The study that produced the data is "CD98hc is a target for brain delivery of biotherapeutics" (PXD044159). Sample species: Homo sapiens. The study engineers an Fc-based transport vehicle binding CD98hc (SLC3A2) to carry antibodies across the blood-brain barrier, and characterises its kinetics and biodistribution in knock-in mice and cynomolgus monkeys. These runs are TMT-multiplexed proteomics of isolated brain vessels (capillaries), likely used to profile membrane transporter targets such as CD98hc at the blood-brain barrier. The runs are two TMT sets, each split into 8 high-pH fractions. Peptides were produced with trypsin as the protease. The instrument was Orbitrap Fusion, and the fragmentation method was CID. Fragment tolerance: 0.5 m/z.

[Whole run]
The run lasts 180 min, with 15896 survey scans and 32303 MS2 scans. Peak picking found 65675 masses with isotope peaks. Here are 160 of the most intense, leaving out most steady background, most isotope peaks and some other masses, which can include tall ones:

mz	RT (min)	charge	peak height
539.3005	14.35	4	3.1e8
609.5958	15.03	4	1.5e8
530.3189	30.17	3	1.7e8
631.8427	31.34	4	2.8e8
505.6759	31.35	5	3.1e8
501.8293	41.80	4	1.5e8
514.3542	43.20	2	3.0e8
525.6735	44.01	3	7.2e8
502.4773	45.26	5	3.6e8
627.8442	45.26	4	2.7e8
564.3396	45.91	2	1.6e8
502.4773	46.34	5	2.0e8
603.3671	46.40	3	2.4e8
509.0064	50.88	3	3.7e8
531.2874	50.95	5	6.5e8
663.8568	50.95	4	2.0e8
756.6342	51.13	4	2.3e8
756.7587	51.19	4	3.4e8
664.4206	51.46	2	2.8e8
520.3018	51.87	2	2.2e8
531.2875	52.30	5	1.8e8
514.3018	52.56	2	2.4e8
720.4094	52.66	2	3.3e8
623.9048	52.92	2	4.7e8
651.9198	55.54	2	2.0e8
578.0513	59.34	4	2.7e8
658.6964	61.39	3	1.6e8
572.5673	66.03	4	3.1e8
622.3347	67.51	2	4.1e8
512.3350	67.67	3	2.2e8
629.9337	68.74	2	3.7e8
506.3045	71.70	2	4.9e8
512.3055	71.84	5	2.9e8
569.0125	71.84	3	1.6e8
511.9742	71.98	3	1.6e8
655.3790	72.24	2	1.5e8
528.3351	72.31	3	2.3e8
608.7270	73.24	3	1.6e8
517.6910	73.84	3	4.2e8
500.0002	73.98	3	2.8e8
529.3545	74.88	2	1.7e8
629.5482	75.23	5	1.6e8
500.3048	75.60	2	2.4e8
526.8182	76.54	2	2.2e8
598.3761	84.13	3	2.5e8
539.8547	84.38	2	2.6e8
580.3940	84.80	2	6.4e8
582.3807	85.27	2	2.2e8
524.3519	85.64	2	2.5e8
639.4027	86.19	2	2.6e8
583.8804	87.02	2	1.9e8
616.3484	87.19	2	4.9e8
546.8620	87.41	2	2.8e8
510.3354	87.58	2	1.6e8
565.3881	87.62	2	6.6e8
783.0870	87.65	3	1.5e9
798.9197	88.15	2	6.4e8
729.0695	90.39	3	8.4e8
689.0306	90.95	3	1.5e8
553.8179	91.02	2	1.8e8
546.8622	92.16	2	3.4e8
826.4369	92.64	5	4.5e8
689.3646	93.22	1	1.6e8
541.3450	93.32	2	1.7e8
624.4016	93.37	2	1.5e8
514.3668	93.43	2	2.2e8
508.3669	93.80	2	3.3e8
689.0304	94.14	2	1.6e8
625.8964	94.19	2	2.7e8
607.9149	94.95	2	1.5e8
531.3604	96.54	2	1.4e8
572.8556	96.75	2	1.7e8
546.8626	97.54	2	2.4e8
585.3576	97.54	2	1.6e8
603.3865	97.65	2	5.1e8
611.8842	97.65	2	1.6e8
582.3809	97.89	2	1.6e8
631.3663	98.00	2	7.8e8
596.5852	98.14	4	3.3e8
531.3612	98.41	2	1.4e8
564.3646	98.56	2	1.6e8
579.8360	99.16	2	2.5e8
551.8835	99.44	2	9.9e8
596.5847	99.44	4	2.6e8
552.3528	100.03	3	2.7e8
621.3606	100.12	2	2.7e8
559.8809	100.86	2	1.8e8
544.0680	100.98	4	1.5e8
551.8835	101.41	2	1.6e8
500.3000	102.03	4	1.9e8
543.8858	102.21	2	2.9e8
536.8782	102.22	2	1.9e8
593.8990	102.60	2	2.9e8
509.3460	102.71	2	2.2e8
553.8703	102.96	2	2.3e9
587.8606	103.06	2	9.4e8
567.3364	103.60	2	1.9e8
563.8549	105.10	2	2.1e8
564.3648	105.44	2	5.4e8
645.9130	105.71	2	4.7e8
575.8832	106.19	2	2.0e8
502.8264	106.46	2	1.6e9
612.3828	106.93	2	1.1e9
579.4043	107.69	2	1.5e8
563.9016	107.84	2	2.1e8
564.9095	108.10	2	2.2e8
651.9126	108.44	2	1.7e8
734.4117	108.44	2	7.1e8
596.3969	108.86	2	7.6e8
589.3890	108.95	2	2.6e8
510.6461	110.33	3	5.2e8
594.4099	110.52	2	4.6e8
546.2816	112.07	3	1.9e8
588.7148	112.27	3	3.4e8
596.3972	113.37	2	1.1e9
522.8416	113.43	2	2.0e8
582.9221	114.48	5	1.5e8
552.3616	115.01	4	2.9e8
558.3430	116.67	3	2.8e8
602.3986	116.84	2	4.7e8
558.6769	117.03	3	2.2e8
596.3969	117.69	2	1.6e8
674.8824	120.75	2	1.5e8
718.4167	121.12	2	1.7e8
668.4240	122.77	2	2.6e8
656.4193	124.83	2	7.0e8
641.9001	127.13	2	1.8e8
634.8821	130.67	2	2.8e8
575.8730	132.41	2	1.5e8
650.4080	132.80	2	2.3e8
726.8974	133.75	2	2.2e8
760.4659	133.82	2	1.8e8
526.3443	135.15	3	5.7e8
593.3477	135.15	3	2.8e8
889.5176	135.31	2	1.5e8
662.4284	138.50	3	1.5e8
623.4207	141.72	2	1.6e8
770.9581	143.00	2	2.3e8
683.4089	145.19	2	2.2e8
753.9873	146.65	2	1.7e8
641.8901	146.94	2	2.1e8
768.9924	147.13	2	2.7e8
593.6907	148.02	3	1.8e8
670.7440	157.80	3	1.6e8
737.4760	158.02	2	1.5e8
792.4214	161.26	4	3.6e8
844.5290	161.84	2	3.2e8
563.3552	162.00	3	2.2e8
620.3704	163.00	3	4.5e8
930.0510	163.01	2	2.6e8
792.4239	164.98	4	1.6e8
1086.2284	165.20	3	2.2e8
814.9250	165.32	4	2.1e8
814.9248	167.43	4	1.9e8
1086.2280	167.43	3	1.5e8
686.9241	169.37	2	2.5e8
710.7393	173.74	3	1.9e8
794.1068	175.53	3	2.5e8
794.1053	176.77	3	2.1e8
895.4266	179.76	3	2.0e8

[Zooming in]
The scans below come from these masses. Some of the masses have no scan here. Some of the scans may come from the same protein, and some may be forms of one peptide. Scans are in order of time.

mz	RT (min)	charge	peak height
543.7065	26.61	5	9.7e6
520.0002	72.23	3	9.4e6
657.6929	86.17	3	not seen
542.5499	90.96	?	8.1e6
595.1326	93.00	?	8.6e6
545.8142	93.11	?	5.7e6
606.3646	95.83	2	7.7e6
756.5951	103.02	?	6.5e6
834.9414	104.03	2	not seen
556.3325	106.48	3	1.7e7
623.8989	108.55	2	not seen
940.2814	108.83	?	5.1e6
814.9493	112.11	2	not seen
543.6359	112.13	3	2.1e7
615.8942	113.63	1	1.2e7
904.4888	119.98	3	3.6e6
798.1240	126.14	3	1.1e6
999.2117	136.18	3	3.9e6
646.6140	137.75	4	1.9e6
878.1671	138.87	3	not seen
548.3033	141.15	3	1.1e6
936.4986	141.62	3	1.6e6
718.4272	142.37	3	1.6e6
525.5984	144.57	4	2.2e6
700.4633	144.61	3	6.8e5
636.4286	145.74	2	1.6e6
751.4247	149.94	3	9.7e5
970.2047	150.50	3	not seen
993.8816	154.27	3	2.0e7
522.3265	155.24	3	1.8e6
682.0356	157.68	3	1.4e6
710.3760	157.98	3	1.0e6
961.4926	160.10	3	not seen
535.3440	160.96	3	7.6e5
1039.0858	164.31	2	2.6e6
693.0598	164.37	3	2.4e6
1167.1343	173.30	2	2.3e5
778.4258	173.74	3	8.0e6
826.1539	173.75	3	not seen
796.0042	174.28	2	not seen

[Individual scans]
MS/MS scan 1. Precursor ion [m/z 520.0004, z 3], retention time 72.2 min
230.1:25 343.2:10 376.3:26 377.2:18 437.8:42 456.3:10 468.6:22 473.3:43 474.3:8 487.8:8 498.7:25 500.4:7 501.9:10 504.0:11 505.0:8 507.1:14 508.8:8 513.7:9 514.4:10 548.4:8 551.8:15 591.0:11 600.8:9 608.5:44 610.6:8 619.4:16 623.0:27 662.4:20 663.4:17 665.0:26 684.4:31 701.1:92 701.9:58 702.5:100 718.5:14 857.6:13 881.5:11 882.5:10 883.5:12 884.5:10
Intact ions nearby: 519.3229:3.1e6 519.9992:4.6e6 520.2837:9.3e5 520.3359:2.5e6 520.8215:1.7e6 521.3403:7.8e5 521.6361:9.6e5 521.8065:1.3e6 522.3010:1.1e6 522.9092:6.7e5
Putative peptide: [TMT6plex]-LIYVRPNPK[TMT6plex]
Estimated confidence: 95%
Source protein: Integrator complex subunit 6 (INTS6, Q9UL03)
Fragment assignments: 343.2: b1; 376.3: y1; 437.8: b5++; 456.3: b2; 473.3: y2; 474.3: y2 isotope; 551.8: y7++; 608.5: y8++; 619.4: b3; 684.4: y4; 718.5: b4; 857.6: b5-NH3

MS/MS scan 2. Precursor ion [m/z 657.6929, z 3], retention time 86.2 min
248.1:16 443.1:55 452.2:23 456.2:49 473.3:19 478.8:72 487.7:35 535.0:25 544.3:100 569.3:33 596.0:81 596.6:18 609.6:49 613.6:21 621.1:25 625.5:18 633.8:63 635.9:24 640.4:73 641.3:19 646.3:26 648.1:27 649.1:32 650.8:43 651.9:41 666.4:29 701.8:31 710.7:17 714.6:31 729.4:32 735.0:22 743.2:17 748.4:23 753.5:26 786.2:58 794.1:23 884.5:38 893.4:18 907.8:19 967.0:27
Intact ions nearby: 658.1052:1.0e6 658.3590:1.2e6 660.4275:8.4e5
Putative peptide: [TMT6plex]-ASQTGQTALMLAISHGR
Estimated confidence: 90%
Source protein: KN motif and ankyrin repeat domain-containing protein 3 (KANK3, Q6NY19)
Fragment assignments: 443.1: y8++; 452.2: b7++ or y13+++; 456.2: y4; 478.8: b8-H2O++; 487.7: b8++; 535.0: y10++; 544.3: b9++; 569.3: y5; 609.6: b10++; 640.4: y6; 641.3: y6 isotope; 666.4: b11++; 701.8: b12++; 753.5: y7; 884.5: y8

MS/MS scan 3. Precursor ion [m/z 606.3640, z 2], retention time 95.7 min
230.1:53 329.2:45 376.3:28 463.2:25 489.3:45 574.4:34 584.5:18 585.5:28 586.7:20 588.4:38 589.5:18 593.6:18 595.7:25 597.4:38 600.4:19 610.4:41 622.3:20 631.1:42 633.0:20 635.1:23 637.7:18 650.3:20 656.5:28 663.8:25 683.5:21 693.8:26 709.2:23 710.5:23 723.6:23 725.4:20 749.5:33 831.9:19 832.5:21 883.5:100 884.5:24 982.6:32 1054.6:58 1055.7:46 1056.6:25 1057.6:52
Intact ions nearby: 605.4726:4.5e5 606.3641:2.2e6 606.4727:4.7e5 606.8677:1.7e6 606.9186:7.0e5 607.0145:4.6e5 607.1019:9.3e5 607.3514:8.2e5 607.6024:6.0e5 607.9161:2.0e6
Putative peptide: no peptide assigned

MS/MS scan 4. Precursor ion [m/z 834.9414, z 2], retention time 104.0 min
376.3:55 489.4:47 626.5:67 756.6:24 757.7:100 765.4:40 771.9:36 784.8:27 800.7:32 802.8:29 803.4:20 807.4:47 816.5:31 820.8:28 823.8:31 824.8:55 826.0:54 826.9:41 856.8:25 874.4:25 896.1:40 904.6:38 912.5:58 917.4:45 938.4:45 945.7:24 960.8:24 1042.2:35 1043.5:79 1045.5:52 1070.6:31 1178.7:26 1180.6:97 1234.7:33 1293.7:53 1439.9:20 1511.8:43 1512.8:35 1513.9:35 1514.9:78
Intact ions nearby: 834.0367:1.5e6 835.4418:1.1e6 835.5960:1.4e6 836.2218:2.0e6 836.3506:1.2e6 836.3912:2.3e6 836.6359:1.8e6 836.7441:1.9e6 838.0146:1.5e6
Putative peptide: [TMT6plex]-GGFC[Carbamidomethyl]NFMHLK[TMT6plex]
Estimated confidence: 99%
Source protein: Splicing factor U2AF 35 kDa subunit (U2AF1, Q01081)
Fragment assignments: 376.3: y1; 489.4: y2; 626.5: y3; 765.4: b5; 904.6: y5; 912.5: b6; 1043.5: b7; 1178.7: y7; 1180.6: b8; 1293.7: b9

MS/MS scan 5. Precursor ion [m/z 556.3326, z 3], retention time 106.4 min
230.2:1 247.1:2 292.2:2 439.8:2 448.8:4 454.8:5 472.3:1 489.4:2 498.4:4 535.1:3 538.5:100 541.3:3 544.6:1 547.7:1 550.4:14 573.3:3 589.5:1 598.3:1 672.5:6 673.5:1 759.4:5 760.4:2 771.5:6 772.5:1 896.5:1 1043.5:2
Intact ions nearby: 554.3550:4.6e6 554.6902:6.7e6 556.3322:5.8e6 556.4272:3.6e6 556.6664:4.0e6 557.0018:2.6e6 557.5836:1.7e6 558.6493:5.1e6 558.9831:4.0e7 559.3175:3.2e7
Putative peptide: [TMT6plex]-FPVVVHSVTPSLR
Estimated confidence: 99%
Source protein: Phosphatidylinositol 4-kinase alpha (PI4KA, P42356)
Fragment assignments: 439.8: y8-H2O++; 448.8: y8++; 454.8: b6++; 472.3: y4; 550.4: p-H2O+++; 759.4: y7; 760.4: y7 isotope; 771.5: b5; 772.5: b5 isotope; 896.5: y8

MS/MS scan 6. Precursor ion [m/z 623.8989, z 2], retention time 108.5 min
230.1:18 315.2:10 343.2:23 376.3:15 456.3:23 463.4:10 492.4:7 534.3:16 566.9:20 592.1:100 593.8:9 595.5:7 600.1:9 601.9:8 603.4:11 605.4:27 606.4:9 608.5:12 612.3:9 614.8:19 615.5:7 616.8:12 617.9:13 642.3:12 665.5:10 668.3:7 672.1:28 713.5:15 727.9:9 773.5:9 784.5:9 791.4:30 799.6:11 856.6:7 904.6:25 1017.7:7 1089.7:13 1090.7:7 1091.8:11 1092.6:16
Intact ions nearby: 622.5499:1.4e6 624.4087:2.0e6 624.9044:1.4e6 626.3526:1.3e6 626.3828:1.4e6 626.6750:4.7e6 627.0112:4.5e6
Putative peptide: [TMT6plex]-ILWAASK[TMT6plex]
Estimated confidence: 99%
Source protein: Phosphatidylinositol 4-kinase alpha (PI4KA, P42356)
Fragment assignments: 315.2: a1; 343.2: b1; 376.3: y1; 456.3: b2; 463.4: y2; 534.3: y3; 605.4: y4; 606.4: y4 isotope; 614.8: p-H2O++; 642.3: b3; 713.5: b4; 784.5: b5; 791.4: y5; 904.6: y6

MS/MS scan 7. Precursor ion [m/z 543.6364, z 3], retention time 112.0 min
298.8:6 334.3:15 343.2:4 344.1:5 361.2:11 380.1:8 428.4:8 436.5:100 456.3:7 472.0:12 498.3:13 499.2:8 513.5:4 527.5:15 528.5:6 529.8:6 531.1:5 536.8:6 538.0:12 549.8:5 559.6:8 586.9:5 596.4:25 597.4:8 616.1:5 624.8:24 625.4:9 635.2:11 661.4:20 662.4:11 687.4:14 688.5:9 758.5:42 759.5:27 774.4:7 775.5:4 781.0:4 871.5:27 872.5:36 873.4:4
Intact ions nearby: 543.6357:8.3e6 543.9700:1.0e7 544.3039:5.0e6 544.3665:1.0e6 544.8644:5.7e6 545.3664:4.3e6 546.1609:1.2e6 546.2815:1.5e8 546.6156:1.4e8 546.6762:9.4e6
Putative peptide: [TMT6plex]-ILAC[Carbamidomethyl]APLYHWR
Estimated confidence: 99%
Source protein: Integrin alpha-V (ITGAV, P06756)
Fragment assignments: 361.2: y2; 428.4: a2 or b6++; 436.5: y6++; 456.3: b2; 472.0: y7++; 498.3: y3; 527.5: b3; 528.5: b3 isotope; 538.0: p-H2O+++; 661.4: y4; 662.4: y4 isotope; 687.4: b4; 758.5: b5; 759.5: b5 isotope; 774.4: y5; 775.5: y5 isotope; 871.5: y6

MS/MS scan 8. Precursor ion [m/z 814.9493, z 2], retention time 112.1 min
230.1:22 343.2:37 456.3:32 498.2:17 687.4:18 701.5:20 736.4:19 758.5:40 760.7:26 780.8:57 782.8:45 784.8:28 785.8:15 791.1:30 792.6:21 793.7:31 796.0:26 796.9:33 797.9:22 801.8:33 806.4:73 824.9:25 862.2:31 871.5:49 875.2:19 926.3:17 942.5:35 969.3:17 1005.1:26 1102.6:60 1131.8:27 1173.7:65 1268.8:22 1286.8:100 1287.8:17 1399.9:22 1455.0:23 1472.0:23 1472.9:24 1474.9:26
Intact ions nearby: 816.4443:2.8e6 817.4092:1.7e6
Same neutral mass as scan 7, in a different charge state and at about the same time. Shared peaks include scan 7's b2, b4, b5, y3 and y6.
Putative peptide: [TMT6plex]-ILAC[Carbamidomethyl]APLYHWR
Estimated confidence: 99%
Source protein: Integrin alpha-V (ITGAV, P06756)
Fragment assignments: 343.2: b1 or y2-H2O; 456.3: b2; 498.2: y3; 687.4: b4; 758.5: b5; 806.4: p-H2O++; 871.5: y6; 942.5: y7; 1102.6: y8; 1131.8: b8; 1173.7: y9; 1268.8: b9; 1286.8: y10; 1287.8: y10 isotope; 1455.0: b10

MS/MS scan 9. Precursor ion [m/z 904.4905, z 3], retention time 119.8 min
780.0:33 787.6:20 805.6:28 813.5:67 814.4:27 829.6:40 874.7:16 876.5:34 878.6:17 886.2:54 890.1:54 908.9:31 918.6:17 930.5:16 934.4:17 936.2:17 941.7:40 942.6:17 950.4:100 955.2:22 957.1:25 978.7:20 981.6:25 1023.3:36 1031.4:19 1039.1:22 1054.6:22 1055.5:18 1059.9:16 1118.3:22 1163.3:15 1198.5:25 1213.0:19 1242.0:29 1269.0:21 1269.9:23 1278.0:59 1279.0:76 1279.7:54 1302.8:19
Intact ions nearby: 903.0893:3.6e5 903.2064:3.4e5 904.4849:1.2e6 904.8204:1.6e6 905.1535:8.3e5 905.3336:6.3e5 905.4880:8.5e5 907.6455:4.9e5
Putative peptide: [TMT6plex]-STFNYRPGAFSTVLQPSNQVLR
Estimated confidence: 90%
Source protein: Vinexin (SORBS3, O60504)
Fragment assignments: 780.0: b12++; 813.5: y7; 814.4: y7 isotope; 829.6: b13++; 886.2: b14++; 941.7: y8; 942.6: y8 isotope; 950.4: b15++; 981.6: b6-NH3; 1054.6: y9; 1055.5: y9 isotope; 1163.3: b19++; 1198.5: y21++; 1213.0: b20++

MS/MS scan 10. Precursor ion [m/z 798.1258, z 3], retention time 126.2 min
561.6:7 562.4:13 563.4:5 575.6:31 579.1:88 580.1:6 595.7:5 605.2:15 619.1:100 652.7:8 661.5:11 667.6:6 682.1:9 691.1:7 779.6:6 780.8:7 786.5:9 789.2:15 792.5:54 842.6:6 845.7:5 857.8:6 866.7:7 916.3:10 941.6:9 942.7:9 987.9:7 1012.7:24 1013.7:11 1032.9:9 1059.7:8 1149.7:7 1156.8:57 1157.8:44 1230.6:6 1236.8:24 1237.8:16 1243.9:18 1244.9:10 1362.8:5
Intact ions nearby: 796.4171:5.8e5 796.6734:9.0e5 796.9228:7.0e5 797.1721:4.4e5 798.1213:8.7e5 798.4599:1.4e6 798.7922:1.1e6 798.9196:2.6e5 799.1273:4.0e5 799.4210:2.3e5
Putative peptide: [TMT6plex]-VWAAGAGVAHSPPSTLVWK[TMT6plex]
Estimated confidence: 99%
Source protein: Lamin-B2 (LMNB2, Q03252)
Fragment assignments: 562.4: y2; 563.4: y2 isotope; 575.6: b10++; 579.1: y8++; 619.1: b11++; 661.5: y3; 667.6: b12++; 682.1: y10-H2O++; 691.1: y10++; 792.5: p-H2O+++; 842.6: b7; 866.7: b16++; 916.3: b17++; 941.6: b8; 1012.7: b9; 1013.7: b9 isotope; 1032.9: y18++; 1059.7: y7; 1149.7: b10; 1156.8: y8; 1157.8: y8 isotope; 1236.8: b11; 1237.8: b11 isotope; 1243.9: y9; 1244.9: y9 isotope; 1362.8: y10-H2O

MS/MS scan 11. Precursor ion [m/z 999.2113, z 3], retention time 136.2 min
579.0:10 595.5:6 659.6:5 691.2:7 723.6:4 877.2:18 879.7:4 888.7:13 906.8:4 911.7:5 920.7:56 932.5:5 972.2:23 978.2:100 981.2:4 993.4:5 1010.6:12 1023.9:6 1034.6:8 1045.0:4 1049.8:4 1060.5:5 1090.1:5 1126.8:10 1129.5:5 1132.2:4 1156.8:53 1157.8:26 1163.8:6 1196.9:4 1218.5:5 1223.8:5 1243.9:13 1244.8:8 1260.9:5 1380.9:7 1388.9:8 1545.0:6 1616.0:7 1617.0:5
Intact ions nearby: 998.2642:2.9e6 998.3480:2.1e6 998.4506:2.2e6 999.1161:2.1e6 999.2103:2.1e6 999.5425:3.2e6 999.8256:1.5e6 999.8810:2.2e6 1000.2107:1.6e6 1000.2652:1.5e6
Compared with scan 10, this peptide measures about 603.26 Da heavier. Recurring here: scan 10's y8, y8++, y9 and y10++. Shifted by that mass, divided by the ion's charge: that scan's b8 to 1545.0 (b14 here), b9 to 1616.0 (b15 here), b10++ to 877.2 (b16++ here), b11++ to 920.7 (b17++ here).
Putative peptide: [TMT6plex]-AGQM[Oxidation]VTVWAAGAGVAHSPPSTLVWK[TMT6plex]
Estimated confidence: 90%
Source protein: Lamin-B2 (LMNB2, Q03252)
Fragment assignments: 579.0: y8++; 691.2: y10++; 723.6: b13++; 877.2: b16++; 911.7: b17-H2O++; 920.7: b17++; 932.5: b7; 993.4: p-H2O+++; 1156.8: y8; 1157.8: y8 isotope; 1243.9: y9; 1244.8: y9 isotope; 1260.9: b10; 1380.9: y10; 1388.9: b12; 1545.0: b14; 1616.0: b15; 1617.0: b15 isotope

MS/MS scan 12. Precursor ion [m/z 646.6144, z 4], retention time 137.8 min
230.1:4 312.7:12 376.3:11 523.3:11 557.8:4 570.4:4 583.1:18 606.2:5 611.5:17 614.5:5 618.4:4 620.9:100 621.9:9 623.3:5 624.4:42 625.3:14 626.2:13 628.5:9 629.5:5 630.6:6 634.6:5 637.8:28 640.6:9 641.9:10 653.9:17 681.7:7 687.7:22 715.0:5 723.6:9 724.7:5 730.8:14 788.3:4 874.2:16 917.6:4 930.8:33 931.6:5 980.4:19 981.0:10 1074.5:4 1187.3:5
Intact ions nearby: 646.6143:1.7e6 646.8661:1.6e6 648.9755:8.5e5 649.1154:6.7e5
Putative peptide: [TMT6plex]-IIAHELAHQWFGNLVTM[Oxidation]K[TMT6plex] isolated at M+1
Estimated confidence: 98%
Source protein: Leucyl-cystinyl aminopeptidase (LNPEP, Q9UIQ6)
Fragment assignments: 312.7: y3++; 376.3: y1; 523.3: y2; 557.8: b8++; 583.1: b13+++; 606.2: y3-H2O; 620.9: b14+++; 624.4: y3; 625.3: y3 isotope; 640.6: y14+++; 641.9: p-H2O++++; 653.9: b15+++; 687.7: b16+++; 715.0: b10++; 723.6: y4; 724.7: y4 isotope; 788.3: b11++; 874.2: b13++; 930.8: b14++; 980.4: b15++

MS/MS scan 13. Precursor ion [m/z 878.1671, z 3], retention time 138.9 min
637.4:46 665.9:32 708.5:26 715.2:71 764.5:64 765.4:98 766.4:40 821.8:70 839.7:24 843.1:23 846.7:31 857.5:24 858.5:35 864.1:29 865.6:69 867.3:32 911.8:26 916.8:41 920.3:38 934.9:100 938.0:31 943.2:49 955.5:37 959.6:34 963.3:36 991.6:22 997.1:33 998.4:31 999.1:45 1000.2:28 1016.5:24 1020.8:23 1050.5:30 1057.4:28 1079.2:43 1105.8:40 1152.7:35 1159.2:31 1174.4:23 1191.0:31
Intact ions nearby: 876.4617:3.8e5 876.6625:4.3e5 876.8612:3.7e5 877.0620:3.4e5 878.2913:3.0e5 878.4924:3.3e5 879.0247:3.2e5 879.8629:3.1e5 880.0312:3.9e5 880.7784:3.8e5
Putative peptide: [TMT6plex]-IMSHLGPHLNVVNLLGAC[Carbamidomethyl]TK[TMT6plex]
Estimated confidence: 90%
Source protein: Platelet-derived growth factor receptor beta (PDGFRB, P09619)
Fragment assignments: 637.4: y3; 665.9: b10++; 708.5: y4; 715.2: b11++; 764.5: b12++ or y19+++; 765.4: y5; 766.4: y5 isotope; 821.8: b13++; 911.8: y15++; 934.9: b15++; 963.3: b16++; 991.6: y7; 1105.8: y8

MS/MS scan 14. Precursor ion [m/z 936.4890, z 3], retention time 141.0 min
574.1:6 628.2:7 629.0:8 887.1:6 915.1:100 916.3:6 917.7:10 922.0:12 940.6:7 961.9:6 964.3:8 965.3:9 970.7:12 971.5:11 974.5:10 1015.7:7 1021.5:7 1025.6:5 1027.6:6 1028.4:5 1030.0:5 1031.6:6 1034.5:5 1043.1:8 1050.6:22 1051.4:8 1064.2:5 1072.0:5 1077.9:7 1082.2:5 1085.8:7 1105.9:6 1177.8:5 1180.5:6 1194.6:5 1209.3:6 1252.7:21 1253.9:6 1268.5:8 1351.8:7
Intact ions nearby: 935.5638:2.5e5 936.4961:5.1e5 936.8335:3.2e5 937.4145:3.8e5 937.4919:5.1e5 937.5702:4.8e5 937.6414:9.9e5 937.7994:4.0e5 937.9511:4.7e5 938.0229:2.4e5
Putative peptide: none found

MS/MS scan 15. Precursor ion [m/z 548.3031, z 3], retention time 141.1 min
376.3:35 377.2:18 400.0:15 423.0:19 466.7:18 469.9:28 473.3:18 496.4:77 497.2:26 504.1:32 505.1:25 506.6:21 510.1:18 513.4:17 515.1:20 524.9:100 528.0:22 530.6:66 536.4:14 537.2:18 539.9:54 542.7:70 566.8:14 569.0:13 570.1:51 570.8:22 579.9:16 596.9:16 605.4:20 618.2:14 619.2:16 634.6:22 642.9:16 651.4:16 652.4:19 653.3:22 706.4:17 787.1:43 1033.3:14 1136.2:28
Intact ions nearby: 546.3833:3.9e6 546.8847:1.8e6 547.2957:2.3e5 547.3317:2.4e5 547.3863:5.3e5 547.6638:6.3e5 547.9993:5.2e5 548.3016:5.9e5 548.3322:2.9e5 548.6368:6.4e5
Putative peptide: [TMT6plex]-QFLPEEFM[Oxidation]K[TMT6plex]
Estimated confidence: 95%
Source protein: Protein DENND6A (DENND6A, Q8IWF6)
Fragment assignments: 376.3: y1; 400.0: y4++; 423.0: b5++; 513.4: y6++; 542.7: p-H2O+++; 570.1: y7++; 618.2: b3; 634.6: b8++ or y8-H2O++; 652.4: y3-H2O; 653.3: y3-NH3

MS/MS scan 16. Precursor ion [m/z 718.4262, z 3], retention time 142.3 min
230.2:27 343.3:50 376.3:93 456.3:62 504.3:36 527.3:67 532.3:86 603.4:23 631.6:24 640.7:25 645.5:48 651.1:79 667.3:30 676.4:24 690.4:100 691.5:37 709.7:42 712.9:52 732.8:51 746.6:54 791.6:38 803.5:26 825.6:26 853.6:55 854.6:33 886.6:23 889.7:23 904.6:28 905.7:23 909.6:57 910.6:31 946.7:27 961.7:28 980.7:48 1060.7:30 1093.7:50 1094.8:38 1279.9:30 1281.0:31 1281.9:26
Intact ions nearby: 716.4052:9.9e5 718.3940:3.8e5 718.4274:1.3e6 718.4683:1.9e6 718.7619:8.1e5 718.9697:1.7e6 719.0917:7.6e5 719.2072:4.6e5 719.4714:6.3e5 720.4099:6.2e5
Putative peptide: [TMT6plex]-LIFLHPNNTALWQK[TMT6plex]
Estimated confidence: 99%
Source protein: Nuclear exosome regulator NRDE2 (NRDE2, Q9H7Z3)
Fragment assignments: 343.3: b1; 376.3: y1; 456.3: b2; 504.3: y2; 603.4: b3; 631.6: b9-H2O++; 640.7: b9++; 651.1: y9++; 667.3: b10-H2O++ or b10-NH3++; 676.4: b10++; 690.4: y3; 691.5: y3 isotope; 732.8: b11++; 803.5: y4; 825.6: b12++ or a5; 853.6: b5; 854.6: b5 isotope; 889.7: b13++; 1279.9: b9

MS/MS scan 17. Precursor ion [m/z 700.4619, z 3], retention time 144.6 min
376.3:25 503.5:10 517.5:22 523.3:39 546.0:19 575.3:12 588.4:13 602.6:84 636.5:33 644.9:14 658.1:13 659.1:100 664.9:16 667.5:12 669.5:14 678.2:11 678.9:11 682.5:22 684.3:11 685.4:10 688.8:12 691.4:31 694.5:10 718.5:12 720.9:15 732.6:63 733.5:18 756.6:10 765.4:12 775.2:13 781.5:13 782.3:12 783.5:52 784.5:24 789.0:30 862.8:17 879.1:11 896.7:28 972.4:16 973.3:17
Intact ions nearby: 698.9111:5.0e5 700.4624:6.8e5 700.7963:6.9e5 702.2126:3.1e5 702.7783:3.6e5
Putative peptide: [TMT6plex]-LK[TMT6plex]PVHGLIFLFK[TMT6plex]
Estimated confidence: 99%
Source protein: Ubiquitin carboxyl-terminal hydrolase isozyme L5 (UCHL5, Q9Y5K5)
Fragment assignments: 376.3: y1; 517.5: b5++; 523.3: y2; 546.0: b6++; 602.6: y8++ or b7++; 636.5: y3; 659.1: b8++; 682.5: b2-H2O; 694.5: p-H2O+++; 732.6: b9++; 783.5: y4; 784.5: y4 isotope; 789.0: b10++; 862.8: b11++; 879.1: y11++; 896.7: b4 or y5

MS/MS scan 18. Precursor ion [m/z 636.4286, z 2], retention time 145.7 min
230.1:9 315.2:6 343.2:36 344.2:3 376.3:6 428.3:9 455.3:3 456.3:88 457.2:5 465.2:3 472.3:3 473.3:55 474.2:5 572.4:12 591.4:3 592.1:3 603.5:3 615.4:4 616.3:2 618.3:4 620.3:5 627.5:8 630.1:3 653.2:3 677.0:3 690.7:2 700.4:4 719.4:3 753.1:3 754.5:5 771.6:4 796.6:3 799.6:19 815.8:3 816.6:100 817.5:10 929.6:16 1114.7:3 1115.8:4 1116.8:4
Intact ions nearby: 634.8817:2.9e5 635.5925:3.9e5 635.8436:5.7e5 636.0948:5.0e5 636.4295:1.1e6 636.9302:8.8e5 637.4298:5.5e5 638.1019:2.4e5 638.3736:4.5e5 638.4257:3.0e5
Putative peptide: [TMT6plex]-LIPFVPK[TMT6plex]
Estimated confidence: 99%
Source protein: HHIP-like protein 1 (HHIPL1, Q96JK4)
Fragment assignments: 315.2: a1; 343.2: b1; 376.3: y1; 428.3: a2; 455.3: y2-H2O; 456.3: b2; 457.2: b2 isotope; 473.3: y2; 474.2: y2 isotope; 572.4: y3; 627.5: p-H2O++; 700.4: b4; 719.4: y4; 771.6: a5; 799.6: b5; 816.6: y5; 817.5: y5 isotope; 929.6: y6

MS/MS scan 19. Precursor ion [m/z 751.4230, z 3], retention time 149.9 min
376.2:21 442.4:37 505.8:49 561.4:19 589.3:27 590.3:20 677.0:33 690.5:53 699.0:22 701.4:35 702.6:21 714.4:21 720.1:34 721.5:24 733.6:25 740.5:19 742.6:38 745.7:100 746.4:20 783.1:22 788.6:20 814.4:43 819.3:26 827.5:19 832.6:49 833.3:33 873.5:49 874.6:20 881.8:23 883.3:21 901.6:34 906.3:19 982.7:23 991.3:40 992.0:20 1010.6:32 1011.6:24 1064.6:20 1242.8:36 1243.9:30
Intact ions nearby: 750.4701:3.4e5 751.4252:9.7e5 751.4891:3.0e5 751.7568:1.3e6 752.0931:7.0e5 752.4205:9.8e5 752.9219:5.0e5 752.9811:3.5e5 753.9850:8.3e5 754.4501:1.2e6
Putative peptide: [TMT6plex]-MINLISVGGQHQGVFGLPR
Estimated confidence: 99%
Source protein: Palmitoyl-protein thioesterase 1 (PPT1, P50897)
Fragment assignments: 442.4: y4; 505.8: y9++; 589.3: y5; 690.5: b11++; 701.4: b4; 702.6: b4 isotope; 720.1: y14++; 783.1: b13++; 814.4: b5; 832.6: b14++; 833.3: y16++; 873.5: y8; 874.6: y8 isotope; 901.6: b6; 906.3: b15++; 991.3: b17++; 1010.6: y9; 1011.6: y9 isotope; 1242.8: b10; 1243.9: b10 isotope

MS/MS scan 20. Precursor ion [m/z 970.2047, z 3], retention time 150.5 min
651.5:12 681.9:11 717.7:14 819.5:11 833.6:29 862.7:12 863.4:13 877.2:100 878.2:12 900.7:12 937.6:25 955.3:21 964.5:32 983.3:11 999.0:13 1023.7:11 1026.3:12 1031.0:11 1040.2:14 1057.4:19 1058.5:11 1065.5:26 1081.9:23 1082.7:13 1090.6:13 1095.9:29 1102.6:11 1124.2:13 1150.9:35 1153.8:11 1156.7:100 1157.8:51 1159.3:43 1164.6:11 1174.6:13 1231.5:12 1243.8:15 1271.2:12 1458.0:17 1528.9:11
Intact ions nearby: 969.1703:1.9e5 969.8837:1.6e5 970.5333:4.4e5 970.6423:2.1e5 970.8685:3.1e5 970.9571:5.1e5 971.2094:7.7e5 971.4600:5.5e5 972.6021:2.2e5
Against scan 10, this peptide measures about 516.24 Da heavier. The peaks in common include scan 10's y8 and y9. Moved by the same mass, divided by the ion's charge: that scan's b8 to 1458.0 (b13 here), b9 to 1528.9 (b14 here), b10++ to 833.6 (b15++ here), b11++ to 877.2 (b16++ here), b17++ to 1174.6 (b22++ here).
Putative peptide: [TMT6plex]-GQMVTVWAAGAGVAHSPPSTLVWK[TMT6plex]
Estimated confidence: 60%
Source protein: Lamin-B2 (LMNB2, Q03252), if the peptide is right
Fragment assignments: 833.6: b15++; 877.2: b16++; 964.5: p-H2O+++; 1023.7: y18-H2O++; 1102.6: b8; 1156.7: y8; 1157.8: y8 isotope; 1174.6: b22++; 1243.8: y9; 1458.0: b13; 1528.9: b14

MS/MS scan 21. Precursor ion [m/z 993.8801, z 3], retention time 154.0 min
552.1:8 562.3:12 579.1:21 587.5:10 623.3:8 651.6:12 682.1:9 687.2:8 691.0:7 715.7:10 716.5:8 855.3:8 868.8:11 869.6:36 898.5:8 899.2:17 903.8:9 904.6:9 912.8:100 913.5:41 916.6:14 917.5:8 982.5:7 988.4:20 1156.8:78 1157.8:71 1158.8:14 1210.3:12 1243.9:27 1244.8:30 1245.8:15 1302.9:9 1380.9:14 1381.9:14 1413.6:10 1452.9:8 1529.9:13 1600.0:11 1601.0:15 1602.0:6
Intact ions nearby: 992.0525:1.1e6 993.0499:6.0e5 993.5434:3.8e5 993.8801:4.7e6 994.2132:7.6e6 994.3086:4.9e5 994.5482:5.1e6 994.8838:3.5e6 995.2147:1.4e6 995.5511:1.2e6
Compared with scan 11, this peptide measures about 15.99 Da lighter. The peaks in common include that scan's y8, y8++, y9, y10 and y10++. Moved by the same mass, divided by the ion's charge: scan 11's b7 to 916.6, b10 to 1244.8, b13++ to 715.7, b15 to 1600.0, b17++ to 912.8.
Putative peptide: [TMT6plex]-AGQMVTVWAAGAGVAHSPPSTLVWK[TMT6plex]
Estimated confidence: 90%
Source protein: Lamin-B2 (LMNB2, Q03252)
Fragment assignments: 552.1: b8++; 562.3: y2; 579.1: y8++; 587.5: b9++; 651.6: b11++; 687.2: b12++; 691.0: y10++; 715.7: b13++; 868.8: y15++; 898.5: b7-H2O; 903.8: b17-H2O++ or y16++; 912.8: b17++; 916.6: b7; 917.5: b7 isotope; 1156.8: y8; 1157.8: y8 isotope; 1243.9: y9; 1244.8: b10; 1245.8: b10 isotope; 1302.9: b24++ or y23-H2O++; 1380.9: y10; 1381.9: y10 isotope; 1600.0: b15

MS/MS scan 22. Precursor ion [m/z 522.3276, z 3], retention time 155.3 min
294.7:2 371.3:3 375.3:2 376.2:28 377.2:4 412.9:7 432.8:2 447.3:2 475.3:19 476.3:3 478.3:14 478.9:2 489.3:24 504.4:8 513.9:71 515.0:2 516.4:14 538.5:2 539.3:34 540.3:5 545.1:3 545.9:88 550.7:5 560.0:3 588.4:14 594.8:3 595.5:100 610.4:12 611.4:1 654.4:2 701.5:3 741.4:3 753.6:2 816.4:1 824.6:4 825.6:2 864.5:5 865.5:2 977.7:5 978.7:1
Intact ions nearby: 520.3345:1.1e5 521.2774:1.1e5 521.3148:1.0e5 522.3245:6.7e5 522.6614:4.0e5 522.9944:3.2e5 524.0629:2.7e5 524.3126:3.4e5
Putative peptide: [TMT6plex]-K[TMT6plex]EPYNVK[TMT6plex]
Estimated confidence: 35%
Source protein: Zinc finger protein 141 (ZNF141, Q15928), if the peptide is right
Fragment assignments: 376.2: y1; 377.2: y1 isotope; 475.3: y2; 476.3: y2 isotope; 516.4: p-H2O+++; 545.9: b5++; 595.5: b6++

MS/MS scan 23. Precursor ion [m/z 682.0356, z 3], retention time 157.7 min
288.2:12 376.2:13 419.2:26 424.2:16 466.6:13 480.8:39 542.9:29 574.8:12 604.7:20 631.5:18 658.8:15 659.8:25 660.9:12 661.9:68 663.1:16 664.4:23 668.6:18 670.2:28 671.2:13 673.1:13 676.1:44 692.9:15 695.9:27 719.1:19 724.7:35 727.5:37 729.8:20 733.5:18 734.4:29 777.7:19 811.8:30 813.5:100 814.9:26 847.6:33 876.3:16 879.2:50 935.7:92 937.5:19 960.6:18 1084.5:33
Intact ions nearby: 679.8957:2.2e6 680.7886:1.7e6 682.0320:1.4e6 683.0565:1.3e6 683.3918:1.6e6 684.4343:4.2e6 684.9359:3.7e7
Putative peptide: [TMT6plex]-LVYQNIFTAM[Oxidation]QAMIR
Estimated confidence: 90%
Source protein: Guanine nucleotide-binding protein subunit alpha-11 (GNA11, P29992) (or a close relative)
Fragment assignments: 288.2: y2; 419.2: y3; 424.2: b2-H2O or b5++; 480.8: b6++; 542.9: y9++; 631.5: b9-H2O++; 676.1: p-H2O+++; 733.5: b4; 813.5: b12++; 847.6: b5; 879.2: b13++; 935.7: b14++; 937.5: y8; 960.6: b6; 1084.5: y9

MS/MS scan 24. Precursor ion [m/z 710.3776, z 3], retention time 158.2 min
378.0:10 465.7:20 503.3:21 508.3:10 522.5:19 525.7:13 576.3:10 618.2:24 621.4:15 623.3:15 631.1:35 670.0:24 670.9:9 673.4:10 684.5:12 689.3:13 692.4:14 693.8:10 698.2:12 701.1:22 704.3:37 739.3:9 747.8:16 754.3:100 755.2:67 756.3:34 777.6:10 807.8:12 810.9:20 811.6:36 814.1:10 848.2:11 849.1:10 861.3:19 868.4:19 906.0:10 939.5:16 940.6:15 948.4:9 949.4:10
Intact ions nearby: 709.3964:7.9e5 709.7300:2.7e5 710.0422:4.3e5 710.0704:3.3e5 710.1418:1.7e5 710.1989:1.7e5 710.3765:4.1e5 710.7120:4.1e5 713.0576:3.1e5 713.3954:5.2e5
Putative peptide: [TMT6plex]-WVSC[Carbamidomethyl]VSLQALHDALSGR isolated at M+1
Estimated confidence: 80%
Alternatives: [TMT6plex]-WVSC[Carbamidomethyl]VSLQ[Deamidated]ALHDALSGR (15%)
Source protein: Protein argonaute-2 (AGO2, Q9UKV8)
Fragment assignments (top candidate): 503.3: y5; 618.2: y6; 631.1: b9++; 704.3: p-H2O+++; 807.8: y15++; 868.4: y8; 906.0: b14++; 939.5: y9; 948.4: b6

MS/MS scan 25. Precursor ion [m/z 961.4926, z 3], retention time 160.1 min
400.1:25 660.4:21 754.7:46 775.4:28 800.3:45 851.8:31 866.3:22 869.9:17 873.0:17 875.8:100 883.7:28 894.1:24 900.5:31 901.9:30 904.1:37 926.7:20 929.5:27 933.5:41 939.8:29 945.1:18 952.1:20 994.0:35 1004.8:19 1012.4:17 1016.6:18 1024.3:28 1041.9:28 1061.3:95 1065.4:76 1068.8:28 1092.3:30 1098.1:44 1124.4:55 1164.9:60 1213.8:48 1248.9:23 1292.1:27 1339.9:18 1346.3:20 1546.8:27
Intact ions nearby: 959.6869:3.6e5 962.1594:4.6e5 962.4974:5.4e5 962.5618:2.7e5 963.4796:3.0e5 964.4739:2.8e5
Putative peptide: [TMT6plex]-QQIGNVVNQANLQLFWNM[Oxidation]YNSR
Estimated confidence: 60%
Source protein: Protein NDRG4 (NDRG4, Q9ULP0), if the peptide is right
Fragment assignments: 754.7: b12++; 800.3: y6; 875.8: b14++; 1041.9: b16++

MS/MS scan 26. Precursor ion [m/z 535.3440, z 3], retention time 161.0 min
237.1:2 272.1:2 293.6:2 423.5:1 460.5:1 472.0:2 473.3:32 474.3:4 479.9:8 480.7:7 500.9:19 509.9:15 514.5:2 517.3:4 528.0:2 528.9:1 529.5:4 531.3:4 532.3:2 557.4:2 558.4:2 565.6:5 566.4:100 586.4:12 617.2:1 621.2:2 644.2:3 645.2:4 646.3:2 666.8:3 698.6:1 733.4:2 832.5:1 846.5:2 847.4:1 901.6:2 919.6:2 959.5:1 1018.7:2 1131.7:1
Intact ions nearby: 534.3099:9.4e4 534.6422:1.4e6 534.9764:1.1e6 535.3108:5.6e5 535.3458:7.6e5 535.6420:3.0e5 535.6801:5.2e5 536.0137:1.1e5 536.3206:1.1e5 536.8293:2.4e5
Putative peptide: [TMT6plex]-IFSVGVSVLPK[TMT6plex]
Estimated confidence: 99%
Source protein: Protein KHNYN (KHNYN, O15037)
Fragment assignments: 473.3: y2; 474.3: y2 isotope; 500.9: b8-H2O++; 509.9: b8++; 514.5: y8++; 529.5: p-H2O+++; 566.4: b9++; 586.4: y3; 733.4: b5; 901.6: b7-H2O; 919.6: b7; 1018.7: b8; 1131.7: b9

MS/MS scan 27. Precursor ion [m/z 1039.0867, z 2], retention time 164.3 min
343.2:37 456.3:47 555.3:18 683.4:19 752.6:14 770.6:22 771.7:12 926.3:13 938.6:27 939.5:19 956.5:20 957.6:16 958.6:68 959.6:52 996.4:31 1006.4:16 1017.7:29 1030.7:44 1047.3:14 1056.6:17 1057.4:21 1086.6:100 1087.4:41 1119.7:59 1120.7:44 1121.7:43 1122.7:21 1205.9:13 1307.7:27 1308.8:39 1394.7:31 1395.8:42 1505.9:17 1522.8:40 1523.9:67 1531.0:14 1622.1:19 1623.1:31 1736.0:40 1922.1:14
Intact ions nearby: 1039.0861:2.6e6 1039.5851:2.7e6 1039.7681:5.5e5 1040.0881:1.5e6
Putative peptide: [TMT6plex]-ILVQSWYPITVATNSR
Estimated confidence: 90%
Source protein: Nicotinamide phosphoribosyltransferase (NAMPT, P43490)
Fragment assignments: 343.2: b1; 456.3: b2; 555.3: b3; 683.4: b4; 752.6: b5-H2O; 770.6: b5; 771.7: b5 isotope; 938.6: b6-H2O; 939.5: b6-H2O isotope; 956.5: b6; 957.6: b6 isotope; 958.6: y9; 959.6: y9 isotope; 1119.7: b7; 1120.7: b7 isotope; 1307.7: y11; 1394.7: y12; 1505.9: y13-NH3; 1522.8: y13

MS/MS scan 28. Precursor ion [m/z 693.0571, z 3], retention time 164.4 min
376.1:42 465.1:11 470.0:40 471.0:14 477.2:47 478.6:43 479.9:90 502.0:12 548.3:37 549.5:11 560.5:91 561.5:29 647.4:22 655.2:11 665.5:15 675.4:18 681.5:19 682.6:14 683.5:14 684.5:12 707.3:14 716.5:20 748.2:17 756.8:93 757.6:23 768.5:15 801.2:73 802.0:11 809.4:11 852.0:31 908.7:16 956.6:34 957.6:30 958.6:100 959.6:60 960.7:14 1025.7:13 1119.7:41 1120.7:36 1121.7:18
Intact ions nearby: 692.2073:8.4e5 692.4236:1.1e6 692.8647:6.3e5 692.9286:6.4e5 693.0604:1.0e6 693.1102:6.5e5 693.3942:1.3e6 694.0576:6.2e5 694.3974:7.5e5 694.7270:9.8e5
The same neutral mass as scan 27, in a different charge state and at about the same time. Recurring here: that scan's b4, b6, b7 and y9.
Putative peptide: [TMT6plex]-ILVQSWYPITVATNSR
Estimated confidence: 99%
Source protein: Nicotinamide phosphoribosyltransferase (NAMPT, P43490)
Fragment assignments: 376.1: y3; 477.2: y4; 479.9: y9++; 548.3: y5; 647.4: y6; 665.5: b9++ or b4-H2O; 683.5: b4; 748.2: y7; 801.2: b12++; 852.0: b13++; 908.7: b14++; 956.6: b6; 958.6: y9; 959.6: y9 isotope; 1119.7: b7; 1120.7: b7 isotope

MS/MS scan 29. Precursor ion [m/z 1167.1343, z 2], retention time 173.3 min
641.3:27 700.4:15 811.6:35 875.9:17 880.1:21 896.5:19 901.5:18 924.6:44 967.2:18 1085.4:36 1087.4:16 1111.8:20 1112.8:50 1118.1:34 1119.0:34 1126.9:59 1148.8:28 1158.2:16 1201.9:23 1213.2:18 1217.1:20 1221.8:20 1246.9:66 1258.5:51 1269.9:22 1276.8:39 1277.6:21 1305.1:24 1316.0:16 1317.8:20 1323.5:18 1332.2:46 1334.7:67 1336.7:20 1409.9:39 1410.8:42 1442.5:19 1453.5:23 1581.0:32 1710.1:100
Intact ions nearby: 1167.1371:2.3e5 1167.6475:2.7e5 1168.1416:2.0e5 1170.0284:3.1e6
Putative peptide: [TMT6plex]-YFTLGLPTGSTPLGC[Carbamidomethyl]YK[TMT6plex]
Estimated confidence: 60%
Alternatives: [TMT6plex]-AGIAASVSILENSSRETSRR (10%)
Source protein: Glucosamine-6-phosphate deaminase 1 (GNPDA1, P46926) (or a close relative), if the peptide is right
Fragment assignments (top candidate): 641.3: b3; 811.6: b5; 896.5: a6; 924.6: b6; 1158.2: p-H2O++; 1409.9: y11; 1410.8: y11 isotope

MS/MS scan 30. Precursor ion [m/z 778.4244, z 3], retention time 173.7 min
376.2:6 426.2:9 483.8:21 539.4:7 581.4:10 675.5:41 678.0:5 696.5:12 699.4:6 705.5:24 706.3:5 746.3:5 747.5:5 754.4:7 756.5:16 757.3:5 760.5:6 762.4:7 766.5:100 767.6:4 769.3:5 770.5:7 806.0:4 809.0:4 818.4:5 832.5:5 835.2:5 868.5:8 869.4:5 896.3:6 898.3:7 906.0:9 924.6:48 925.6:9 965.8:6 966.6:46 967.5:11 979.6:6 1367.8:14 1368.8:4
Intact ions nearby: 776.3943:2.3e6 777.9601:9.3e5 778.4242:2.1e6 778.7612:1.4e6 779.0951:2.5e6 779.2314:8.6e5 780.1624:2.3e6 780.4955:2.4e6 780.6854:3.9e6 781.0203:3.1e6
Putative peptide: [TMT6plex]-YFTLGLPTGSTPLGC[Carbamidomethyl]YK[TMT6plex]
Estimated confidence: 99%
Source protein: Glucosamine-6-phosphate deaminase 1 (GNPDA1, P46926) (or a close relative)
Fragment assignments: 376.2: y1; 483.8: y6++; 539.4: y2; 581.4: b9-H2O++; 675.5: b11-H2O++; 696.5: y11-H2O++; 699.4: y3; 705.5: y11++; 754.4: b4; 756.5: y4; 809.0: b14-H2O++; 898.3: b15++; 924.6: b6; 925.6: b6 isotope; 966.6: y6; 967.5: y6 isotope; 979.6: b16++; 1367.8: b11; 1368.8: b11 isotope

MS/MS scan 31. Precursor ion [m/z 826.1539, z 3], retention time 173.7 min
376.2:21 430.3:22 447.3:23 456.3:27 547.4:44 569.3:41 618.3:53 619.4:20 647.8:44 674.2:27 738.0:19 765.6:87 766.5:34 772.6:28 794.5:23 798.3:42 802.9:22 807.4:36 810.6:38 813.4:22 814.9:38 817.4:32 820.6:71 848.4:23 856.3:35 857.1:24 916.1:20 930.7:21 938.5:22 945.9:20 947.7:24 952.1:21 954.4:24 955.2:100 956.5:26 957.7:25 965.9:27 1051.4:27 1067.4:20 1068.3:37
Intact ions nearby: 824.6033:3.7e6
Putative peptide: [TMT6plex]-LILPVPAFNVINGGSHAGNK[TMT6plex]
Estimated confidence: 90%
Source protein: Gamma-enolase (ENO2, P09104) (or a close relative)
Fragment assignments: 376.2: y1; 456.3: b2; 547.4: y3; 569.3: b3; 618.3: y4; 619.4: y4 isotope; 647.8: b10++; 765.6: b5; 766.5: b5 isotope; 772.6: y13++; 856.3: y15++; 938.5: y8-H2O; 954.4: y17++; 956.5: y8; 965.9: b17++; 1051.4: b19++

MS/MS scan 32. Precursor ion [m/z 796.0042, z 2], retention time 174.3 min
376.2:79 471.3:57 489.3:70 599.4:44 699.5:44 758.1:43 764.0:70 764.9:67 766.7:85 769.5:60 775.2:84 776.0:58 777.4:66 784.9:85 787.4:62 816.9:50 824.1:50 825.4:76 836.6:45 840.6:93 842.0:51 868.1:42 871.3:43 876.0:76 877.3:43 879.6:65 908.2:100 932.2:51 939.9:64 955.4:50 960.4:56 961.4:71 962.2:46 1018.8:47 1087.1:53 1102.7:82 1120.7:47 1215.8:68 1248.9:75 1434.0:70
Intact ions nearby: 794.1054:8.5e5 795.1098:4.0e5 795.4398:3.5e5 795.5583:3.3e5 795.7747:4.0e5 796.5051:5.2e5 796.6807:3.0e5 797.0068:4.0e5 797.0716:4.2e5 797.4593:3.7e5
Putative peptide: [TMT6plex]-IQQILNYIK[TMT6plex]
Estimated confidence: 99%
Source protein: Histone deacetylase 8 (HDAC8, Q9BY41)
Fragment assignments: 376.2: y1; 471.3: b2; 489.3: y2; 599.4: b3; 766.7: y4; 787.4: p-H2O++; 825.4: b5; 879.6: y5; 1102.7: b7; 1120.7: y7; 1215.8: b8; 1248.9: y8

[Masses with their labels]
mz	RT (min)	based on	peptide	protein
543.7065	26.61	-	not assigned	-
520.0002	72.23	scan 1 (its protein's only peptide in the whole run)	[TMT6plex]-LIYVRPNPK[TMT6plex]	INTS6 (rests on one peptide)
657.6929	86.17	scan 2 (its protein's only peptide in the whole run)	[TMT6plex]-ASQTGQTALMLAISHGR	KANK3 (rests on one peptide)
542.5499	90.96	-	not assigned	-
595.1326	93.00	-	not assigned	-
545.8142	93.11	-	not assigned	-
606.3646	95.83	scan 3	not assigned	-
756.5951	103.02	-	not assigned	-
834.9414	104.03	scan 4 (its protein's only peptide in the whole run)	[TMT6plex]-GGFC[Carbamidomethyl]NFMHLK[TMT6plex]	U2AF1 (rests on one peptide)
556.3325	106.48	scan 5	[TMT6plex]-FPVVVHSVTPSLR	PI4KA
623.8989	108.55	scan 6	[TMT6plex]-ILWAASK[TMT6plex]	PI4KA
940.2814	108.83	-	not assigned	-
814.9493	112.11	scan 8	[TMT6plex]-ILAC[Carbamidomethyl]APLYHWR	ITGAV
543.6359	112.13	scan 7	[TMT6plex]-ILAC[Carbamidomethyl]APLYHWR	ITGAV
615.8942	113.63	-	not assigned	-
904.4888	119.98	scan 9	[TMT6plex]-STFNYRPGAFSTVLQPSNQVLR	SORBS3
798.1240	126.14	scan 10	[TMT6plex]-VWAAGAGVAHSPPSTLVWK[TMT6plex]	LMNB2
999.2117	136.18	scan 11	[TMT6plex]-AGQM[Oxidation]VTVWAAGAGVAHSPPSTLVWK[TMT6plex]	LMNB2
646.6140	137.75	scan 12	[TMT6plex]-IIAHELAHQWFGNLVTM[Oxidation]K[TMT6plex] isolated at M+1	LNPEP
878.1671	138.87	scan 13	[TMT6plex]-IMSHLGPHLNVVNLLGAC[Carbamidomethyl]TK[TMT6plex]	PDGFRB
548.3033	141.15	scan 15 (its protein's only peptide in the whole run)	[TMT6plex]-QFLPEEFM[Oxidation]K[TMT6plex]	DENND6A (rests on one peptide)
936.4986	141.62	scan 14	not assigned	-
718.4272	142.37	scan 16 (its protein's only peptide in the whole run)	[TMT6plex]-LIFLHPNNTALWQK[TMT6plex]	NRDE2 (rests on one peptide)
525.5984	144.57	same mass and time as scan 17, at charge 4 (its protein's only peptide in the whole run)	[TMT6plex]-LK[TMT6plex]PVHGLIFLFK[TMT6plex]	UCHL5 (rests on one peptide)
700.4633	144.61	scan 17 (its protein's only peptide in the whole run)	[TMT6plex]-LK[TMT6plex]PVHGLIFLFK[TMT6plex]	UCHL5 (rests on one peptide)
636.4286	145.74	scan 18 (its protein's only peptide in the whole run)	[TMT6plex]-LIPFVPK[TMT6plex]	HHIPL1 (rests on one peptide)
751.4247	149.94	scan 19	[TMT6plex]-MINLISVGGQHQGVFGLPR	PPT1
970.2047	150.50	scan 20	[TMT6plex]-GQMVTVWAAGAGVAHSPPSTLVWK[TMT6plex] (uncertain)	LMNB2, if the peptide is right
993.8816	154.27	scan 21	[TMT6plex]-AGQMVTVWAAGAGVAHSPPSTLVWK[TMT6plex]	LMNB2
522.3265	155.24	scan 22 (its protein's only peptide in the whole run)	[TMT6plex]-K[TMT6plex]EPYNVK[TMT6plex] (only a guess)	ZNF141, if the peptide is right (rests on one peptide)
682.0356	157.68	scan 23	[TMT6plex]-LVYQNIFTAM[Oxidation]QAMIR	GNA11 (or a close relative)
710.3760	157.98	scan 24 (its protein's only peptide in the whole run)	[TMT6plex]-WVSC[Carbamidomethyl]VSLQALHDALSGR isolated at M+1 (uncertain)	AGO2 (rests on one peptide)
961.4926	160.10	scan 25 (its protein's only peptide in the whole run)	[TMT6plex]-QQIGNVVNQANLQLFWNM[Oxidation]YNSR (uncertain)	NDRG4, if the peptide is right (rests on one peptide)
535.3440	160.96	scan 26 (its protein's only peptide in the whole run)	[TMT6plex]-IFSVGVSVLPK[TMT6plex]	KHNYN (rests on one peptide)
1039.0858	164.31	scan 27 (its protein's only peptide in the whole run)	[TMT6plex]-ILVQSWYPITVATNSR	NAMPT (rests on one peptide)
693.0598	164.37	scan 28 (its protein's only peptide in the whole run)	[TMT6plex]-ILVQSWYPITVATNSR	NAMPT (rests on one peptide)
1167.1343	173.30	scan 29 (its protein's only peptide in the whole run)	[TMT6plex]-YFTLGLPTGSTPLGC[Carbamidomethyl]YK[TMT6plex] (uncertain)	GNPDA1 (or a close relative), if the peptide is right (rests on one peptide)
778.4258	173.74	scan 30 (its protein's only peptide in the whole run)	[TMT6plex]-YFTLGLPTGSTPLGC[Carbamidomethyl]YK[TMT6plex]	GNPDA1 (or a close relative) (rests on one peptide)
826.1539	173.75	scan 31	[TMT6plex]-LILPVPAFNVINGGSHAGNK[TMT6plex]	ENO2 (or a close relative)
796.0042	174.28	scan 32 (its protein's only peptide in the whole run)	[TMT6plex]-IQQILNYIK[TMT6plex]	HDAC8 (rests on one peptide)

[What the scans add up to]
- Scans 5 and 6: 2 peptides of Phosphatidylinositol 4-kinase alpha (PI4KA, P42356). These scans cover residues 496-508 and 1673-1679 of its 2102 residues.
- Scans 10, 11 and 21: 2 peptides of Lamin-B2 (LMNB2, Q03252). These scans cover residues 525-549 of its 620 residues. Scan 20 may belong here too.